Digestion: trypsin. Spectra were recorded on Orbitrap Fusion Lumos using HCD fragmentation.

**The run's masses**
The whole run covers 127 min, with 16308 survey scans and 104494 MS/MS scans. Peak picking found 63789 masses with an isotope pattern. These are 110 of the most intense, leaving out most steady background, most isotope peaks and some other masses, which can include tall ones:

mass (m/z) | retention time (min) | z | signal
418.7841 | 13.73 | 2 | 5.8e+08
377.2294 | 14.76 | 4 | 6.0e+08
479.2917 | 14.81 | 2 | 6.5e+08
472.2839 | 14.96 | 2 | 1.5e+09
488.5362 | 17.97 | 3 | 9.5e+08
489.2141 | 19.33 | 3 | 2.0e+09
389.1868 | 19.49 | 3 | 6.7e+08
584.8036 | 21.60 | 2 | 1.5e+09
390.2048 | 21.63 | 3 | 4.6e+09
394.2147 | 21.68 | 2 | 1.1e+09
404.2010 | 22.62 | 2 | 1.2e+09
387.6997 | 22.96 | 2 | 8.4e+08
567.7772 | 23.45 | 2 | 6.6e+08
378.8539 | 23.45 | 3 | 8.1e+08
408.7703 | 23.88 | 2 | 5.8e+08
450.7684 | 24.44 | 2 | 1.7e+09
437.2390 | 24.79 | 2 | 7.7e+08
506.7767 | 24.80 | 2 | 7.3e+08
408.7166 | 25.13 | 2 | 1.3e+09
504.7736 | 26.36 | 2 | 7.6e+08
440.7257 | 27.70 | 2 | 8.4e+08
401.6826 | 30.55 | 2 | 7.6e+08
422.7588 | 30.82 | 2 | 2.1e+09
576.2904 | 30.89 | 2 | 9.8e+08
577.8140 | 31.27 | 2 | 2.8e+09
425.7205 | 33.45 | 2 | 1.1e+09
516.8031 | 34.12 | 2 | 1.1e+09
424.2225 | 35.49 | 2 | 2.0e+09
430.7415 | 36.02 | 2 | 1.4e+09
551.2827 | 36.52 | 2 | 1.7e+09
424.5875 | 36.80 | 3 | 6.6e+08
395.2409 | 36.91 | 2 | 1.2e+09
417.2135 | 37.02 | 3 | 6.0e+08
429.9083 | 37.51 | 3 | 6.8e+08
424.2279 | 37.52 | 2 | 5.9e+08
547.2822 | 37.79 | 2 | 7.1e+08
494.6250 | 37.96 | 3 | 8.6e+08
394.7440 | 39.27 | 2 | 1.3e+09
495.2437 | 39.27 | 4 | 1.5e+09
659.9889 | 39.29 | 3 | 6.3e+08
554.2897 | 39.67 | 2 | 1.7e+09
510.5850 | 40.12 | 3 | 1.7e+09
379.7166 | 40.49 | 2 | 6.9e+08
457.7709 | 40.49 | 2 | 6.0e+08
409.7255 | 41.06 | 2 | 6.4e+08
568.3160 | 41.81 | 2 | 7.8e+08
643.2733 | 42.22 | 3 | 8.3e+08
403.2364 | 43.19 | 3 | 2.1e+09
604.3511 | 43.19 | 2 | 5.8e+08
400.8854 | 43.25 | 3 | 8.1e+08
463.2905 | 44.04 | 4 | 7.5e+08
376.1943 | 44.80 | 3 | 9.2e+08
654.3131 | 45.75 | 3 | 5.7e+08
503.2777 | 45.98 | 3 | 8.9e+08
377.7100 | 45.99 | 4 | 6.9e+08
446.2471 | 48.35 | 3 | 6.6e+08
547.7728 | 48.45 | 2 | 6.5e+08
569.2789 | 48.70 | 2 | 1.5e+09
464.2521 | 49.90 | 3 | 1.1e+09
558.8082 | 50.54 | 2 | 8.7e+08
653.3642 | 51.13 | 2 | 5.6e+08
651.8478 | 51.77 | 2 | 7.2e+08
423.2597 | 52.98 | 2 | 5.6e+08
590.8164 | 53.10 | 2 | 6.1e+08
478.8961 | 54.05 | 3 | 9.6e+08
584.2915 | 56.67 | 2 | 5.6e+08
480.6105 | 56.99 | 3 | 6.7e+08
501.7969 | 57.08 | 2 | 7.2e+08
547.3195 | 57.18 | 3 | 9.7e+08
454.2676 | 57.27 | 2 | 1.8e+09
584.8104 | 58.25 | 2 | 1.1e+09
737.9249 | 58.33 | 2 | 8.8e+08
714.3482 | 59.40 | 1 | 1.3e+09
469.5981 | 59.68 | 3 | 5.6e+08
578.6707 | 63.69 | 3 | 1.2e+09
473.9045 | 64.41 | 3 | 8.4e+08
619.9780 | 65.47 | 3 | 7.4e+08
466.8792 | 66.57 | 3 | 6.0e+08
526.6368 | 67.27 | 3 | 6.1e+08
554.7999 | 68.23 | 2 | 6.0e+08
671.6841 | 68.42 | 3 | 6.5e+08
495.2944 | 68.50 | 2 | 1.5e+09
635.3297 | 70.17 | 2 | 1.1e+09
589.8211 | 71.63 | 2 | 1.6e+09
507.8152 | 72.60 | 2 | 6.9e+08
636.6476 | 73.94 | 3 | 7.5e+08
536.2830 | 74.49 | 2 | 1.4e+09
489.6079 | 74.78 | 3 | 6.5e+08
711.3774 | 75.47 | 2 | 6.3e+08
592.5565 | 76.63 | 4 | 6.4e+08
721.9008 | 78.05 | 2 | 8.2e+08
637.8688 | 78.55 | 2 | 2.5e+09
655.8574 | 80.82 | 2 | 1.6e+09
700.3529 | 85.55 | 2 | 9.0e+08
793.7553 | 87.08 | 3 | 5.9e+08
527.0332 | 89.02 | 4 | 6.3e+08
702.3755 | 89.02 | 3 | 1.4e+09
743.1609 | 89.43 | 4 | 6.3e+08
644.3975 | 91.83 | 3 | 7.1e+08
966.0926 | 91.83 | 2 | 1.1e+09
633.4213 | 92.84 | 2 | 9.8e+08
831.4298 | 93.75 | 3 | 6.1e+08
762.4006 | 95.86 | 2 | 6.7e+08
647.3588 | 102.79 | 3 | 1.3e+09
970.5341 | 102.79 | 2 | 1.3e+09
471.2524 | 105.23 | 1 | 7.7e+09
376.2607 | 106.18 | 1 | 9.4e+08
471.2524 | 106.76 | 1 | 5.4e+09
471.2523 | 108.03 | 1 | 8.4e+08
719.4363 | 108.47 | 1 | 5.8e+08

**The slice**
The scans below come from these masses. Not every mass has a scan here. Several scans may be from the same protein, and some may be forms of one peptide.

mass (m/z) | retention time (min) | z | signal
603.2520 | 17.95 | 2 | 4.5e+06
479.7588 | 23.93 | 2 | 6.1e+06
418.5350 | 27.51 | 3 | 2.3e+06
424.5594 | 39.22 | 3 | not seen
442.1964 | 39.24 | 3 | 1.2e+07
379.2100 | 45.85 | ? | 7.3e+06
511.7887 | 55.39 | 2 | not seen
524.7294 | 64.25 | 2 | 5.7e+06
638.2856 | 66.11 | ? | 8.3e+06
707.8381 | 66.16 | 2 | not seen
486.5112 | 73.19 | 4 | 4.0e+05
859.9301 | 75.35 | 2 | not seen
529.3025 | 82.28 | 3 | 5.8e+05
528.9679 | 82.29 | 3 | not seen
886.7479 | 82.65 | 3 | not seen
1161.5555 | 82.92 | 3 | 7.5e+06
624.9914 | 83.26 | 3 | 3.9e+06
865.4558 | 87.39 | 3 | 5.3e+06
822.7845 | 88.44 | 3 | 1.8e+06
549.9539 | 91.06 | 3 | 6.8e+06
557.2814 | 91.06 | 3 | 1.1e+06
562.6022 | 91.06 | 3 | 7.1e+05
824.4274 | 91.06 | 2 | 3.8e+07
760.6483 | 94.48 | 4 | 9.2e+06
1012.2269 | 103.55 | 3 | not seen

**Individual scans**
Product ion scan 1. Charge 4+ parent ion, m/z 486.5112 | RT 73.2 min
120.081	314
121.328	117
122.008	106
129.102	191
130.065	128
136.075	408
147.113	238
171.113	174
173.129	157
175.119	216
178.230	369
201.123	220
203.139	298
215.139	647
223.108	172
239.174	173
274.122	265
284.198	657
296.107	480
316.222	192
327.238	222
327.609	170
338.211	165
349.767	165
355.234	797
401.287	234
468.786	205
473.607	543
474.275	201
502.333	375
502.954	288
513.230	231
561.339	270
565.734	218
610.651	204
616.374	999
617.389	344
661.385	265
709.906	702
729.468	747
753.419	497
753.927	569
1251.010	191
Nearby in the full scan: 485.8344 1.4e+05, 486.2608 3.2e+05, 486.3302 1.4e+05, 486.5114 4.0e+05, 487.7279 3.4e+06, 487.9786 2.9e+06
Explained peaks:
147.113  y1 +K
561.339  y5
661.385  y11++
709.906  y12++ +P
473.607  y12+++
753.419  y13++ +S
274.122  b2 +IC[+57.0215]
129.102  y1-H2O
120.081  Imm-F
136.075  Imm-Y
753.927  y13++ M+1
Ranked matches:
1. IC[+57.0215]YSPDFEKLKPGFLK selected as M+1 - very likely, 90%

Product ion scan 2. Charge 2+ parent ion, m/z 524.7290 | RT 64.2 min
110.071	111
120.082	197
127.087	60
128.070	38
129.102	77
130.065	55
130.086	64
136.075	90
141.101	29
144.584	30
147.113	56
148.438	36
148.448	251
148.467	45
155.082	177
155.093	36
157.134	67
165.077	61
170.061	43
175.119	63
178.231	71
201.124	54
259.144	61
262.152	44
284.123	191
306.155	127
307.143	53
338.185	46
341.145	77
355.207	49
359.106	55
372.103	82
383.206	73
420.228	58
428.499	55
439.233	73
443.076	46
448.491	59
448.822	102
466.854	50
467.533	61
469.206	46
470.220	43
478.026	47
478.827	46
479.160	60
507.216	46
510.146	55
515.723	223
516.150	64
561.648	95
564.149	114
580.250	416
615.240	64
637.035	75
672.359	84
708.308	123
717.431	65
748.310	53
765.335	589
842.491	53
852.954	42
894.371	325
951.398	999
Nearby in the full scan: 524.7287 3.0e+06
Explained peaks:
175.119  y1 +R
262.152  y2 +S
580.250  y5 +GC[+57.0215]T
708.308  y6 +Q
765.335  y7 +G
894.371  y8 +E
951.398  y9 +G
155.082  b2 +PG
284.123  b3 +E
341.145  b4 +G
469.206  b5 +Q
748.310  y7-NH3
127.087  a2
515.723  precursor-H2O++
Ranked matches:
1. PGEGQGC[+57.0215]TSR - near certain, 99%

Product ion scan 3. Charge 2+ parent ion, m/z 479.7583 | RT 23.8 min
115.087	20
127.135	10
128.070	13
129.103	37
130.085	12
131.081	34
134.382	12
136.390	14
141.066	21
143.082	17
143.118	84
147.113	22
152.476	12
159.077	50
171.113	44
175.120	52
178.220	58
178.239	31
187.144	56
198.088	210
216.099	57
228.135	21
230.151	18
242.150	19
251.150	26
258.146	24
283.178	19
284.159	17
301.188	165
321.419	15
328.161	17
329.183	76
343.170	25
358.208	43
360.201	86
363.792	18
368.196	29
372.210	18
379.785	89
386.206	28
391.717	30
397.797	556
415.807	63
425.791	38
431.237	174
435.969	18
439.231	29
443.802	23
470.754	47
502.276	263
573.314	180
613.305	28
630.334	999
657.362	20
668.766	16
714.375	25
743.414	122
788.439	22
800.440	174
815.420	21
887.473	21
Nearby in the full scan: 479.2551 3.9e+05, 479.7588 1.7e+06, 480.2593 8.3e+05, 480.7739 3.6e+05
Explained peaks:
175.120  y1 +R
360.201  y3 +GQ
431.237  y4 +A
502.276  y5 +A
573.314  y6 +A
630.334  y7 +G
743.414  y8 +L
372.210  y8++
800.440  y9 +G
887.473  y10 +S
159.077  b2 +AS
216.099  b3 +G
329.183  b4 +L
386.206  b5 +G
343.170  y3-NH3
613.305  y7-NH3
141.066  b2-H2O
198.088  b3-H2O
368.196  b5-H2O
439.231  b6-H2O
131.081  a2
301.188  a4
358.208  a5
470.754  precursor-H2O++
115.087  internal AA-CO
143.082  internal AA
143.118  internal GL-CO
171.113  internal GL
228.135  internal GLG
242.150  internal LGA
258.146  internal SGL
328.161  internal AAGQ
Ranked matches:
1. ASGLGAAAGQR - near certain, 99%

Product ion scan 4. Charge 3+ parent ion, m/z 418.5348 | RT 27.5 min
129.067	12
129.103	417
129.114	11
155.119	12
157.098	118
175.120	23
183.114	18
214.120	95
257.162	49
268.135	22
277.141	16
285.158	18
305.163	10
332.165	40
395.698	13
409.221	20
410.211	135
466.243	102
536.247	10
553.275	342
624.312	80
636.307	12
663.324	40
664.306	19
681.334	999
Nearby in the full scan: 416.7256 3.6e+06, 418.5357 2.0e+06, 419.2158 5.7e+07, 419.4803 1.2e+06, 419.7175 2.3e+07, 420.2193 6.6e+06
Explained peaks:
636.307  y5
129.103  y1-H2O
Ranked matches:
1. KEC[+57.0215]TVELSC[+57.0215]K - toss-up, 60%
Probable co-eluting peptide: GVGASGSFR, 2+, precursor 419.22. Ions: b2 157.098, y1 175.120, b3 214.120, b4 285.158, y3 409.221, y4 466.243, y5 553.275, y6 624.312, y7 681.334

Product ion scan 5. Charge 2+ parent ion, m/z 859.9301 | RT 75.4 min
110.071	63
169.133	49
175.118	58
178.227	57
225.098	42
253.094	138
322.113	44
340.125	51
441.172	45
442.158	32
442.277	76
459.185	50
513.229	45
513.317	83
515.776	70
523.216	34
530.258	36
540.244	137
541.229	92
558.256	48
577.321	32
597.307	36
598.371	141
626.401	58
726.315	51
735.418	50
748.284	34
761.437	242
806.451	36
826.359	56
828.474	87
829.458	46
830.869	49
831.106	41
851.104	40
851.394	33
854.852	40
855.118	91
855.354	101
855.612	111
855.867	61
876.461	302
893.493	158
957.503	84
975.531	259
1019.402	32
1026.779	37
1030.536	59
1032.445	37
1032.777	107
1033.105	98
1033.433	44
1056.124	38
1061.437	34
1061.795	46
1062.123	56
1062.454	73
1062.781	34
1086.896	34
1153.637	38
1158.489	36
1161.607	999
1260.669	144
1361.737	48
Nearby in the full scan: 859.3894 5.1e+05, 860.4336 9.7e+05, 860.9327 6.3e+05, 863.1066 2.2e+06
Explained peaks:
175.118  y1 +R
598.371  y5
761.437  y6 +Y
876.461  y7 +D
975.531  y8 +V
1161.607  y9 +W
1260.669  y10 +V
1361.737  y11 +T
459.185  b5
558.256  b6 +V
957.503  y8-H2O
340.125  b4-H2O
441.172  b5-H2O
442.158  b5-NH3
540.244  b6-H2O
541.229  b6-NH3
726.315  b7-H2O
530.258  a6
Ranked matches:
1. GDANTVWVDYPNIVR - near certain, 99%

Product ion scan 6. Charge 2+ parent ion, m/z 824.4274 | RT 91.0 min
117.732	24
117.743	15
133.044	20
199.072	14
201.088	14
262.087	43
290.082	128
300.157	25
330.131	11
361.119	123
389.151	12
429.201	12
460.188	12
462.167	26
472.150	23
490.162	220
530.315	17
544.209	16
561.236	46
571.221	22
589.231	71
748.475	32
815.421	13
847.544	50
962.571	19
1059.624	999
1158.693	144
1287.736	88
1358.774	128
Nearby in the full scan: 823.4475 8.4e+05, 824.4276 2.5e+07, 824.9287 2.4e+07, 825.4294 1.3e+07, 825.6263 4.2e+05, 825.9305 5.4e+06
Explained peaks:
748.475  y6
847.544  y7 +V
962.571  y8 +D
1059.624  y9 +P
530.315  y9++
1158.693  y10 +V
1287.736  y11 +E
1358.774  y12 +A
290.082  b2 +C[+57.0215]E
361.119  b3 +A
490.162  b4 +E
589.231  b5 +V
472.150  b4-H2O
571.221  b5-H2O
133.044  a1
262.087  a2
462.167  a4
561.236  a5
815.421  precursor-H2O++
201.088  internal EA
300.157  internal AEV
330.131  internal EAE
429.201  internal EAEV
Ranked matches:
1. C[+57.0215]EAEVPDVSFLLLR - near certain, 99%

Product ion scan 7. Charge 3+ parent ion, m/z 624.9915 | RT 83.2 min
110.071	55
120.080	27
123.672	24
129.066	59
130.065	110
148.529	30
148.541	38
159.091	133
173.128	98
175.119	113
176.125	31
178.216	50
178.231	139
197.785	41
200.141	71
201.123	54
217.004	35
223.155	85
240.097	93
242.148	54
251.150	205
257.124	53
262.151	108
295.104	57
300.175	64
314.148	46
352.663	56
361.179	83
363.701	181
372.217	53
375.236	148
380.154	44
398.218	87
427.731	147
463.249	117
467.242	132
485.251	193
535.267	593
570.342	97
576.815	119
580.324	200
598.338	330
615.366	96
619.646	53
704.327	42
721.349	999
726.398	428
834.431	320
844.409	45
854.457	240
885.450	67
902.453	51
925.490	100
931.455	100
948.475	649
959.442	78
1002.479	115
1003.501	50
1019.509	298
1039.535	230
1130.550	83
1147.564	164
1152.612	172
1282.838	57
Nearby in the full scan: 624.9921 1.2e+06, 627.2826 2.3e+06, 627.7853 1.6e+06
Explained peaks:
175.119  y1 +R
262.151  y2 +S
375.236  y3 +L
535.267  y4 +C[+57.0215]
721.349  y5 +W
361.179  y5++
834.431  y6 +L
948.475  y7 +N
1019.509  y8 +A
1147.564  y9 +Q
251.150  b2 +HL
398.218  b3 +F
485.251  b4 +S
598.338  b5 +L
726.398  b6 +Q
363.701  b6++
854.457  b7 +Q
427.731  b7++
925.490  b8 +A
463.249  b8++
1039.535  b9 +N
1152.612  b10 +L
576.815  b10++
704.327  y5-NH3
352.663  y5-NH3++
931.455  y7-NH3
1002.479  y8-NH3
1130.550  y9-NH3
467.242  b4-H2O
580.324  b5-H2O
223.155  a2
570.342  a5
173.128  internal SL-CO
201.123  internal SL
242.148  internal LQ
257.124  internal QQ
314.148  internal QAN
110.071  Imm-H
120.080  Imm-F
159.091  Imm-W
Ranked matches:
1. HLFSLQQANLWC[+57.0215]LSR - near certain, 99%

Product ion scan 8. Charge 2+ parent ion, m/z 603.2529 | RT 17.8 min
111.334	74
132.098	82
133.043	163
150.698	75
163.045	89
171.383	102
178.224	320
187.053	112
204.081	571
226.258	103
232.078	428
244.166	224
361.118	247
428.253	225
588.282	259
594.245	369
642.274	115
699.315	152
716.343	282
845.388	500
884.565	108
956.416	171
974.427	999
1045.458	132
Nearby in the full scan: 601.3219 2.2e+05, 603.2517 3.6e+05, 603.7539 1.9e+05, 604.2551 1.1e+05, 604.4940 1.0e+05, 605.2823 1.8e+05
Explained peaks:
244.166  y2 +PK
428.253  y4 +PS
588.282  y5 +C[+57.0215]
716.343  y6 +Q
845.388  y7 +E
974.427  y8 +E
1045.458  y9 +A
232.078  b2 +C[+57.0215]A
361.118  b3 +E
699.315  y6-NH3
956.416  y8-H2O
133.043  a1
204.081  a2
594.245  precursor-H2O++
Ranked matches:
1. C[+57.0215]AEEQC[+57.0215]PSPK - near certain, 99%

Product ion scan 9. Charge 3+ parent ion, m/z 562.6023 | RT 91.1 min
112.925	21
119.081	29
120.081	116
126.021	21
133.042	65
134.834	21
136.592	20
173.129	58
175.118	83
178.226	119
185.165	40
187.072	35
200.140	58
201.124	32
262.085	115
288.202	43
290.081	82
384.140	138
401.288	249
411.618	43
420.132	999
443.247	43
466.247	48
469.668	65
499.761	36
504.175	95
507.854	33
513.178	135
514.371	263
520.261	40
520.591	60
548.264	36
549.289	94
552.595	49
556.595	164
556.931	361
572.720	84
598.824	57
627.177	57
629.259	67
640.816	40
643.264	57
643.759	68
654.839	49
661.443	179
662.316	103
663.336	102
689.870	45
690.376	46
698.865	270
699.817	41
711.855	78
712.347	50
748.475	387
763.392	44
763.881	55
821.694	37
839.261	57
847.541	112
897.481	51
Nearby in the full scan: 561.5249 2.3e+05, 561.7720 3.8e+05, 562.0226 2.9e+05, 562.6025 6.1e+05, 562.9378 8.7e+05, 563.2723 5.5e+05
Against scan 6, the neutral mass is about 37.94 Da heavier. Shared peaks include scan 6's b2, y6 and y7. Shifted by that mass, divided by the ion's charge: scan 6's y9++ to 549.289.
Explained peaks:
175.118  y1 +R
288.202  y2 +L
401.288  y3 +L
514.371  y4 +L
661.443  y5 +F
748.475  y6 +S
847.541  y7 +V
549.289  y9++ +PD[+37.9469]
598.824  y10++ +V
663.336  y11++ +E
698.865  y12++ +A
466.247  y12+++
763.392  y13++ +E
290.081  b2 +C[+57.0215]E
839.261  b7
654.839  y11-NH3++
133.042  a1
262.085  a2
556.595  precursor-H2O+++
556.931  precursor-NH3+++
120.081  Imm-F
Ranked matches:
1. C[+57.0215]EAEVPDVSFLLLR with a calcium ion in place of two protons (+37.947 Da) (unlocalised) - very likely, 90%

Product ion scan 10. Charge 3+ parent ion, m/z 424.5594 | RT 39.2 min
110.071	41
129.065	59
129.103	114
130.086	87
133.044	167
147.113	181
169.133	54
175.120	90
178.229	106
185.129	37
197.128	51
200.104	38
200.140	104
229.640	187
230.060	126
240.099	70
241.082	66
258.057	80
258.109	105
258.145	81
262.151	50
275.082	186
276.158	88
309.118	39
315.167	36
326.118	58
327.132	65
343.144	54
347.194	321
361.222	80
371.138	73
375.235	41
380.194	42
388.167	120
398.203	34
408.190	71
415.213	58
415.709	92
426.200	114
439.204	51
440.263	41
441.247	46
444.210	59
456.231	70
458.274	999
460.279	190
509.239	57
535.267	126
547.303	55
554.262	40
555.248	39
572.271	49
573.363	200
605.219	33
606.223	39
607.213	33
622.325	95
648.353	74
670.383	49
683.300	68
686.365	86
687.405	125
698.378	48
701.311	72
Explained peaks:
175.120  y1 +R
262.151  y2 +S
361.222  y3 +V
458.274  y4 +P
229.640  y4++
258.109  b2 +EQ
444.210  b4 +SV
572.271  b5 +Q
701.311  b6 +E
440.263  y4-H2O
441.247  y4-NH3
240.099  b2-H2O
241.082  b2-NH3
327.132  b3-H2O
426.200  b4-H2O
554.262  b5-H2O
555.248  b5-NH3
683.300  b6-H2O
315.167  internal QSV
Ranked matches:
1. EQSVQEIPVSR - near certain, 99%
Probable co-eluting peptide: AGALC[+57.0215]LSR, 2+, precursor 424.23. Ions: b2 129.065, b3 200.104, y3 375.235, y4 535.267, y5 648.353

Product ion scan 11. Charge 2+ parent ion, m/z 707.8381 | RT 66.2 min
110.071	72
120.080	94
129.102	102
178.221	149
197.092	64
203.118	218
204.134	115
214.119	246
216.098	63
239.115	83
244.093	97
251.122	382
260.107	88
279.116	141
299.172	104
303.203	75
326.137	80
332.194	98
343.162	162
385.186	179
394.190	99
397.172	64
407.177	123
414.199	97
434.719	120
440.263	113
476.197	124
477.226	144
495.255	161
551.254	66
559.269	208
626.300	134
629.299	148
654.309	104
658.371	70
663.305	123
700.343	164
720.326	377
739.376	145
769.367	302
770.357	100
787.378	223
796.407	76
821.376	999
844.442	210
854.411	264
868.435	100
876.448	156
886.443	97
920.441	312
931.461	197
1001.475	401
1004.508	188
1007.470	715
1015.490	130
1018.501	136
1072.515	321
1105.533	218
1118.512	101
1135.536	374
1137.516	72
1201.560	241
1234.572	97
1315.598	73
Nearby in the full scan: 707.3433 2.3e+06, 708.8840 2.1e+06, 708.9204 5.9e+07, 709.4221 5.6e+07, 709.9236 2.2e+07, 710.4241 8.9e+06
Explained peaks:
204.134  y2 +GK
332.194  y3 +Q
495.255  y4 +Y
626.300  y5 +M
739.376  y6 +L
854.411  y7 +D
1001.475  y8 +F
1072.515  y9 +A
1201.560  y10 +E
1315.598  y11 +N
214.119  b2 +VN
343.162  b3 +E
414.199  b4 +A
129.102  y1-H2O
197.092  b2-NH3
326.137  b3-NH3
397.172  b4-NH3
120.080  Imm-F
Ranked matches:
1. VNEAFDLMYQGK - near certain, 99%
Probable co-eluting peptide: HTFSGVASVESSSGEAFHVGK, 3+, precursor 707.34. Ions: b2 239.115, y3 303.203, y4 440.263, y6 658.371, b7 700.343, b8 787.378, b9 886.443, y9 931.461, b10 1015.490, y10 1018.501, y11 1105.533, y12 1234.572

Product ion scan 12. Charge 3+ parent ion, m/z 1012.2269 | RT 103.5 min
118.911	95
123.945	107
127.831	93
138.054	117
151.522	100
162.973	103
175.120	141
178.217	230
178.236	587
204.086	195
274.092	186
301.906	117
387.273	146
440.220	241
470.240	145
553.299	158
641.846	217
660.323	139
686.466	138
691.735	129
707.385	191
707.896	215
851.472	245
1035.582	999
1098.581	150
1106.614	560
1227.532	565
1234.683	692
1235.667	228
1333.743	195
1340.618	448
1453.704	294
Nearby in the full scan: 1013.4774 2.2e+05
Explained peaks:
175.120  y1 +R
387.273  y3 +LV
686.466  y6 +VTV
1035.582  y9 +GYE
1106.614  y10 +A
1234.683  y11 +Q
1333.743  y12 +V
1098.581  b12-H2O
Ranked matches:
1. IALFGATGNTGLTTLAQAVQAGYEVTVLVR - toss-up, 60%

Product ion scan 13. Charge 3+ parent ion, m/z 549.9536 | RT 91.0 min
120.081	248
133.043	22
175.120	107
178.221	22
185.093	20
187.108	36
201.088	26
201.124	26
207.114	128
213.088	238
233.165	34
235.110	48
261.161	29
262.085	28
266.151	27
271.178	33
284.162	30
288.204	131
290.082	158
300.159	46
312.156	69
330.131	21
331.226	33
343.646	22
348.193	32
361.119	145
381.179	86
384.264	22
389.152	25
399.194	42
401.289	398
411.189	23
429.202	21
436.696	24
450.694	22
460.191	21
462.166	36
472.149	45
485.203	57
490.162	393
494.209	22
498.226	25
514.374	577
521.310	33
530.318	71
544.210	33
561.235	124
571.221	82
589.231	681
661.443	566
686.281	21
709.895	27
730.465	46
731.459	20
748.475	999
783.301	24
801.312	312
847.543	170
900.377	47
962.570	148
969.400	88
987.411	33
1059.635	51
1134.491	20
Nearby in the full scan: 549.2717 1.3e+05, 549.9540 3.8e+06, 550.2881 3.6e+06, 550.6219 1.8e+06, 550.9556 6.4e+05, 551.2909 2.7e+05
Same neutral mass as scan 6, in a different charge state and at about the same time. Shared peaks include that scan's b2, b3, b4, b5, y6, y7, y8 and y9++.
Explained peaks:
175.120  y1 +R
288.204  y2 +L
401.289  y3 +L
514.374  y4 +L
661.443  y5 +F
331.226  y5++
748.475  y6 +S
847.543  y7 +V
962.570  y8 +D
530.318  y9++ +P
290.082  b2 +C[+57.0215]E
361.119  b3 +A
490.162  b4 +E
589.231  b5 +V
686.281  b6 +P
801.312  b7 +D
900.377  b8 +V
987.411  b9 +S
1134.491  b10 +F
271.178  y2-NH3
384.264  y3-NH3
730.465  y6-H2O
521.310  y9-H2O++
472.149  b4-H2O
571.221  b5-H2O
783.301  b7-H2O
969.400  b9-H2O
133.043  a1
262.085  a2
462.166  a4
561.235  a5
185.093  internal PD-CO
187.108  internal VS
201.088  internal EA
207.114  internal SF-CO
213.088  internal PD
233.165  internal FL-CO
235.110  internal SF
261.161  internal FL
300.159  internal AEV
312.156  internal VPD
330.131  internal EAE
348.193  internal SFL
429.202  internal EAEV
120.081  Imm-F
Ranked matches:
1. C[+57.0215]EAEVPDVSFLLLR - near certain, 99%

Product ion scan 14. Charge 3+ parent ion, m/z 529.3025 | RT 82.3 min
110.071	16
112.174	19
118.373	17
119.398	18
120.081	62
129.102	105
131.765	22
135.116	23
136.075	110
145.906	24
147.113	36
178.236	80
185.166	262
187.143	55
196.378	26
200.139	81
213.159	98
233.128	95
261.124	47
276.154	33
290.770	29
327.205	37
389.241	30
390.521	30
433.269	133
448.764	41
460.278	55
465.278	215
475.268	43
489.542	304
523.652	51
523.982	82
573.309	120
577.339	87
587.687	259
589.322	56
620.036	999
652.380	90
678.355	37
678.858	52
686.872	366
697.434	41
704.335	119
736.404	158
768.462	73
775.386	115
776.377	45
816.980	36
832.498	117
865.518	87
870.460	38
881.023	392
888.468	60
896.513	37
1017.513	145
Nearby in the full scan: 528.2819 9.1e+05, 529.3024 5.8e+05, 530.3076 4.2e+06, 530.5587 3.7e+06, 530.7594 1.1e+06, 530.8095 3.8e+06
Explained peaks:
147.113  y1 +K
276.154  y2 +E
389.241  y3 +L
460.278  y4 +A
589.322  y5 +E
775.386  y7 +AD
888.468  y8 +L
1017.513  y9 +E
573.309  y10++ +K
686.872  y12++ +NL
736.404  y13++ +V
213.159  b2 +LV
327.205  b3 +N
697.434  b6 +LKE
129.102  y1-H2O
870.460  y8-H2O
678.355  y12-NH3++
185.166  a2
678.858  y12-NH3++ M+1
Ranked matches:
1. LVNLKELADEALEK selected as M+1 - near certain, 99%

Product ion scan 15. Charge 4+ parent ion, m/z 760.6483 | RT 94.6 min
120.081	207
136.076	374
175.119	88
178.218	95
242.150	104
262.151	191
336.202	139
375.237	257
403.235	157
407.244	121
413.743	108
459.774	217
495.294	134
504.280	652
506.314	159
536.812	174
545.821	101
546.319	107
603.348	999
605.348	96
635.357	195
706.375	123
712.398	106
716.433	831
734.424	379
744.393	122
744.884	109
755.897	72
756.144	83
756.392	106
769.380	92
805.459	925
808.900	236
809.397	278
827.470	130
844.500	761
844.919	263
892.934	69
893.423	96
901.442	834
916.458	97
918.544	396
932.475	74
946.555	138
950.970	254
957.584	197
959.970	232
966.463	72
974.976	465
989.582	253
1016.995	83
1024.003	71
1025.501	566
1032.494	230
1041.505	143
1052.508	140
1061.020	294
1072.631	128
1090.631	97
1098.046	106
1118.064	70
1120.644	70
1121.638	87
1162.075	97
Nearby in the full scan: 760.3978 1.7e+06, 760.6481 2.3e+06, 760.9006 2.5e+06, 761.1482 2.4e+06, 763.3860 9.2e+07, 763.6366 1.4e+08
Explained peaks:
175.119  y1 +R
734.424  y6
805.459  y7 +A
403.235  y7++
918.544  y8 +L
459.774  y8++
603.348  y11++ +SSL
242.150  b2 +QL
769.380  b13++
1118.064  b20++
1052.508  b19-H2O++
756.144  precursor-H2O++++
756.392  precursor-NH3++++
120.081  Imm-F
Ranked matches:
1. QLQFTTWPDHSVPEAPSSLLAFVELAR - very likely, 90%

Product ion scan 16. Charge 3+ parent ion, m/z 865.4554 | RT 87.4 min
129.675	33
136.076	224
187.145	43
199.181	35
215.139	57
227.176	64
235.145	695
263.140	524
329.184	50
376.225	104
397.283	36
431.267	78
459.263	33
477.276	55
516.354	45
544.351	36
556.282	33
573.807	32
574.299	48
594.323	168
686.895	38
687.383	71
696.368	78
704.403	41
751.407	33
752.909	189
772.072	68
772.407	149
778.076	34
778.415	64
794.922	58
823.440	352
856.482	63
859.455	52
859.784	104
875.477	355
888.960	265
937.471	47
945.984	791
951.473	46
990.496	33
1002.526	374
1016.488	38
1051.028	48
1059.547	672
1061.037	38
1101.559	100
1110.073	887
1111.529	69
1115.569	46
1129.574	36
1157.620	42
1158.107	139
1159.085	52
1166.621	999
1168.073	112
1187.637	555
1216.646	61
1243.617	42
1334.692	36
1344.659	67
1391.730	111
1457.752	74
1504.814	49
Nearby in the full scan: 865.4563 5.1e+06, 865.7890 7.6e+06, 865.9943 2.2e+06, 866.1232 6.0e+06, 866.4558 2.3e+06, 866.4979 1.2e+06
Explained peaks:
778.415  y7
875.477  y8 +P
990.496  y9 +D
573.807  y10++ +R
686.895  y12++ +LL
751.407  y13++ +E
794.922  y14++ +S
823.440  y15++ +G
888.960  y16++ +M
945.984  y17++ +N
1002.526  y18++ +L
1059.547  y19++ +N
1110.073  y20++ +T
1166.621  y21++ +L
778.076  y21+++
263.140  b2 +YV
376.225  b3 +L
477.276  b4 +T
704.403  b6 +NL
1129.574  y10-NH3
937.471  y17-NH3++
1051.028  y19-NH3++
1101.559  y20-NH3++
1157.620  y21-H2O++
1158.107  y21-NH3++
459.263  b4-H2O
687.383  b6-NH3
235.145  a2
859.455  precursor-H2O+++
859.784  precursor-NH3+++
187.145  internal LT-CO
215.139  internal LT
329.184  internal LTN
136.076  Imm-Y
Ranked matches:
1. YVLTNLNMGSELLRDPSLGAQFR - near certain, 99%
Probable co-eluting peptide: LIIGFPAYGHNFILR, 2+, precursor 865.99. Ions: b2 227.176, b4 397.283, b5 544.351, y7 856.482, y10 1187.637, y12 1391.730, y13 1504.814

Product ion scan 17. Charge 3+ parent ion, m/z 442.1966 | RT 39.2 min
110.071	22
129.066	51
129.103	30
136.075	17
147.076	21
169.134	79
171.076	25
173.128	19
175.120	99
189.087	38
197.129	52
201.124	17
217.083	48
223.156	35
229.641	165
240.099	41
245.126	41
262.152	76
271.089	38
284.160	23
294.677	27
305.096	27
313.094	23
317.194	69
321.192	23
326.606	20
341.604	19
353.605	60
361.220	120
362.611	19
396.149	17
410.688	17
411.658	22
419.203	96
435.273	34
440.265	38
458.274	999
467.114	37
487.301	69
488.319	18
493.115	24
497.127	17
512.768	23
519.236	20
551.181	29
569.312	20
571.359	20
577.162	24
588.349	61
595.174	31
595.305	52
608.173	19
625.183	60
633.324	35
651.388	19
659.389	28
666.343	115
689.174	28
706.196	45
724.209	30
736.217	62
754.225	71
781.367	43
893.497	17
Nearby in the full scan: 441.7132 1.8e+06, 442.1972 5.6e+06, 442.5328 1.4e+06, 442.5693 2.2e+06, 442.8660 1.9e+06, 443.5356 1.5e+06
Compared with scan 10, this peptide measures about 52.91 Da heavier. The peaks in common include scan 10's y1, y2, y3, y4 and y4++. Moved by the same mass: that scan's b4 to 497.127, b5 to 625.183, b6 to 754.225.
Explained peaks:
175.120  y1 +R
262.152  y2 +S
361.220  y3 +V
458.274  y4 +P
229.641  y4++
571.359  y5 +I
497.127  b4
625.183  b5 +Q
754.225  b6 +E
245.126  y2-NH3
440.265  y4-H2O
736.217  b6-H2O
169.134  internal PV-CO
197.129  internal PV
284.160  internal PVS
Ranked matches:
1. EQSVQEIPVSR with an iron(III) ion in place of three protons (+52.911 Da); the site is not settled - very likely, 90%

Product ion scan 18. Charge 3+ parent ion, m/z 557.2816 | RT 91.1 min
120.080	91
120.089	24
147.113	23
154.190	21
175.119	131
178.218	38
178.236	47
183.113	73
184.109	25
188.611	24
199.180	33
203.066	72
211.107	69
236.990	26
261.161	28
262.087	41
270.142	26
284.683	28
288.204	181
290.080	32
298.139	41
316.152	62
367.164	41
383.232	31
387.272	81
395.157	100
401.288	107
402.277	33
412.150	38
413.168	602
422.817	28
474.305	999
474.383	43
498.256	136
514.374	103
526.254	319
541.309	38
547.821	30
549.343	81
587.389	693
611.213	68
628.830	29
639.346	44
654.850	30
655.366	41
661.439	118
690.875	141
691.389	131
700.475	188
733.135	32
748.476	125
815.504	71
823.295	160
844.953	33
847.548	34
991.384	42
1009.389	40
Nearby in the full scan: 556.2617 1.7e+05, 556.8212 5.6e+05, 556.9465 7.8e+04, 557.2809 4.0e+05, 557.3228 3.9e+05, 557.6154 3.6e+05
Compared with scan 6, the neutral mass is about 21.98 Da heavier. Recurring here: that scan's b2, y6 and y7. Moved by the same mass, divided by the ion's charge: that scan's y9++ to 541.309.
Explained peaks:
175.119  y1 +R
288.204  y2 +L
401.288  y3 +L
514.374  y4 +L
661.439  y5 +F
748.476  y6 +S
847.548  y7 +V
541.309  y9++ +PD[+21.9819]
655.366  y11++ +EV
690.875  y12++ +A
290.080  b2 +C[+57.0215]E
823.295  b7
1009.389  b9 +VS
991.384  b9-H2O
262.087  a2
120.080  Imm-F
Ranked matches:
1. C[+57.0215]EAEVPDVSFLLLR + a sodium ion in place of a proton (+21.982 Da) (site open) - very likely, 90%

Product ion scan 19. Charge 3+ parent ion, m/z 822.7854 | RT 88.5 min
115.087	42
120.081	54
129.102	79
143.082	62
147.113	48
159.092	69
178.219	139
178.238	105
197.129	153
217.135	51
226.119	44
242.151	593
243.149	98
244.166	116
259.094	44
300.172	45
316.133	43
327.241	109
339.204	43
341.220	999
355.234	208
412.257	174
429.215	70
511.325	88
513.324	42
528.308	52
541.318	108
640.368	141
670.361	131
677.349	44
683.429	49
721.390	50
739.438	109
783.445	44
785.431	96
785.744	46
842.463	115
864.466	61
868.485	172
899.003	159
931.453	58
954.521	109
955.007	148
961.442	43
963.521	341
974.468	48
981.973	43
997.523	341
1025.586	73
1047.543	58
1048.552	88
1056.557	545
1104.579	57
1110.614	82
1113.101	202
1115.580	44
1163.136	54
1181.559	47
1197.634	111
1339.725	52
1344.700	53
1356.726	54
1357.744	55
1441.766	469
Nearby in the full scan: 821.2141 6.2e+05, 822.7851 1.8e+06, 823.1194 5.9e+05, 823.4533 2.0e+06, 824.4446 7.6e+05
Explained peaks:
147.113  y1 +K
244.166  y2 +P
341.220  y3 +P
412.257  y4 +A
511.325  y5 +V
640.368  y6 +E
739.438  y7 +V
868.485  y8 +E
997.523  y9 +E
1110.614  y10 +I
1197.634  y11 +S
1344.700  y12 +F
1441.766  y13 +P
721.390  y13++
785.431  y14++ +K
842.463  y15++ +N
899.003  y16++ +L
963.521  y17++ +E
1056.557  y18++ +W
1113.101  y19++ +L
143.082  b2 +AA
242.151  b3 +V
355.234  b4 +L
541.318  b5 +W
670.361  b6 +E
783.445  b7 +L
1025.586  b9 +NK
1356.726  b12 +PFS
864.466  b15++ +IEE
129.102  y1-H2O
954.521  y17-H2O++
955.007  y17-NH3++
1047.543  y18-H2O++
1104.579  y19-NH3++
1339.725  b12-NH3
115.087  a2
327.241  a4
513.324  a5
259.094  internal EE
300.172  internal LW
316.133  internal WE
429.215  internal LWE
120.081  Imm-F
159.092  Imm-W
Ranked matches:
1. AAVLWELNKPFSIEEVEVAPPK - near certain, 99%

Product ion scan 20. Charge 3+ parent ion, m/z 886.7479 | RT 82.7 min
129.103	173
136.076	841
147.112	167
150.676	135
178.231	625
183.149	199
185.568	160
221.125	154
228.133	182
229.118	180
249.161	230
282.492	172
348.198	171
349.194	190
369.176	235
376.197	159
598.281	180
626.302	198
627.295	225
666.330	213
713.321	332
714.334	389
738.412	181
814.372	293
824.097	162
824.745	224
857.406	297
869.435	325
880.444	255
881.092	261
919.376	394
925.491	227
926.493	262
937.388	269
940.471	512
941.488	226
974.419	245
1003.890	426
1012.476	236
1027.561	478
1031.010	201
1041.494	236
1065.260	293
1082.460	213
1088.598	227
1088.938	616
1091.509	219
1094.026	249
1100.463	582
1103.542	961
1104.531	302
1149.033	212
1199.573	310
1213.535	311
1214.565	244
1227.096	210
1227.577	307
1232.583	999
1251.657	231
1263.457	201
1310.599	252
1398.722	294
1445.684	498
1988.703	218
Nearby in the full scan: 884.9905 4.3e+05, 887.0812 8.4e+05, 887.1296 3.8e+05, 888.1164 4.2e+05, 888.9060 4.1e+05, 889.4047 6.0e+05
Explained peaks:
147.112  y1 +K
869.435  y6
940.471  y7 +A
1103.542  y8 +Y
1232.583  y9 +E
666.330  y10++ +V
1445.684  y11 +N
1012.476  y16++
1091.509  y18++ +TG
1149.033  y19++ +D
1199.573  y20++ +T
937.388  b9
1100.463  b10 +Y
1213.535  b11 +L
129.103  y1-H2O
1214.565  y9-H2O
714.334  y11-H2O++
919.376  b9-H2O
1082.460  b10-H2O
228.133  internal LN
229.118  internal VE
136.076  Imm-Y
Ranked matches:
1. YPTDTGSNTYLNVEYAMNYWKK - near certain, 99%

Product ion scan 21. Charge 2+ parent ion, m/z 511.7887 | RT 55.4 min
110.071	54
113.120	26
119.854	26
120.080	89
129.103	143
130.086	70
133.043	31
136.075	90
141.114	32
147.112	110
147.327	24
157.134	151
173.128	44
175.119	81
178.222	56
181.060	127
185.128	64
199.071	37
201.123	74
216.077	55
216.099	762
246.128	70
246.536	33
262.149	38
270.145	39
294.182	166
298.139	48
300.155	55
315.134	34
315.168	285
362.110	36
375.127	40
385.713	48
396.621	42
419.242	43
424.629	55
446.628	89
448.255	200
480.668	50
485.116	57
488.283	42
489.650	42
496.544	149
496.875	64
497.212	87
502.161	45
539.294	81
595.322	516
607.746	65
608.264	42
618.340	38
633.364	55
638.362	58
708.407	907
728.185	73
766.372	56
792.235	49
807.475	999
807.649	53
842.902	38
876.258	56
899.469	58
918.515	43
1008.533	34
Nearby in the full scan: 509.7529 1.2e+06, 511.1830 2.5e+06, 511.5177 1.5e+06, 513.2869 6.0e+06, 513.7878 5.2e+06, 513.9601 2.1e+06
Explained peaks:
175.119  y1 +R
262.149  y2 +S
448.255  y4 +SV
595.322  y5 +F
708.407  y6 +L
807.475  y7 +V
216.099  b2 +SQ
315.168  b3 +V
918.515  y8-NH3
199.071  b2-NH3
298.139  b3-NH3
120.080  Imm-F
Ranked matches:
1. SQVLFSVSR - near certain, 99%

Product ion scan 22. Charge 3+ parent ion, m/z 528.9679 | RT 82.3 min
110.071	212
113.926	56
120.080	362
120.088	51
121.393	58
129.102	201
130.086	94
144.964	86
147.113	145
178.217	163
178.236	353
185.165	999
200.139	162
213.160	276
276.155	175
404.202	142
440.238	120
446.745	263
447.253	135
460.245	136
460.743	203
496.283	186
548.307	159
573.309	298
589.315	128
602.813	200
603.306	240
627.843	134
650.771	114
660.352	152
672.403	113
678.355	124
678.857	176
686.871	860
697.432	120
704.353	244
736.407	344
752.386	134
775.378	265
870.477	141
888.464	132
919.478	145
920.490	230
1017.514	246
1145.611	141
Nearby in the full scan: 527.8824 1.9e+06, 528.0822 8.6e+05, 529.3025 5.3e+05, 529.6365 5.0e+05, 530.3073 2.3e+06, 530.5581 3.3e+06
Explained peaks:
147.113  y1 +K
276.155  y2 +E
589.315  y5 +EAL
704.353  y6 +D
775.378  y7 +A
888.464  y8 +L
1017.514  y9 +E
1145.611  y10 +K
573.309  y10++
686.871  y12++ +NL
736.407  y13++ +V
213.160  b2 +LV
697.432  b6
129.102  y1-H2O
130.086  y1-NH3
678.355  y12-NH3++
185.165  a2
678.857  y12-NH3++ M+1
Ranked matches:
1. LVNLKELADEALEK - near certain, 99%

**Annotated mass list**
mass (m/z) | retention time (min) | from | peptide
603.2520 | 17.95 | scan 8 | C[+57.0215]AEEQC[+57.0215]PSPK
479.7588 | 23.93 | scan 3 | ASGLGAAAGQR
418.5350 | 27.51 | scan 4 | KEC[+57.0215]TVELSC[+57.0215]K (uncertain)
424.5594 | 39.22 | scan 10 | EQSVQEIPVSR
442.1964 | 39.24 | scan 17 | EQSVQEIPVSR with an iron(III) ion in place of three protons (+52.911 Da) (unlocalised)
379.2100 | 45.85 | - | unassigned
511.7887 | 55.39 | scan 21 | SQVLFSVSR
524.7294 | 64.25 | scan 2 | PGEGQGC[+57.0215]TSR
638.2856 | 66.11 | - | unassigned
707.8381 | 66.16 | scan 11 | VNEAFDLMYQGK
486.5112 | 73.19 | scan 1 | IC[+57.0215]YSPDFEKLKPGFLK selected as M+1
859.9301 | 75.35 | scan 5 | GDANTVWVDYPNIVR
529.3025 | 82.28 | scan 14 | LVNLKELADEALEK selected as M+1
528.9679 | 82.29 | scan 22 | LVNLKELADEALEK
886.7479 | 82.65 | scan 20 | YPTDTGSNTYLNVEYAMNYWKK
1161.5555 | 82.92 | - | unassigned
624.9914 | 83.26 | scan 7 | HLFSLQQANLWC[+57.0215]LSR
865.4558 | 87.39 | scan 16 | YVLTNLNMGSELLRDPSLGAQFR
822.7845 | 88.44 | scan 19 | AAVLWELNKPFSIEEVEVAPPK
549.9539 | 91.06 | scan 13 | C[+57.0215]EAEVPDVSFLLLR
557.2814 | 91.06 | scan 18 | C[+57.0215]EAEVPDVSFLLLR + a sodium ion in place of a proton (+21.982 Da) (site open)
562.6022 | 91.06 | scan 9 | C[+57.0215]EAEVPDVSFLLLR with a calcium ion in place of two protons (+37.947 Da) (unlocalised)
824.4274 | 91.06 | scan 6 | C[+57.0215]EAEVPDVSFLLLR
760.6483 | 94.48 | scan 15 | QLQFTTWPDHSVPEAPSSLLAFVELAR
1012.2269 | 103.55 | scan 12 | IALFGATGNTGLTTLAQAVQAGYEVTVLVR (uncertain)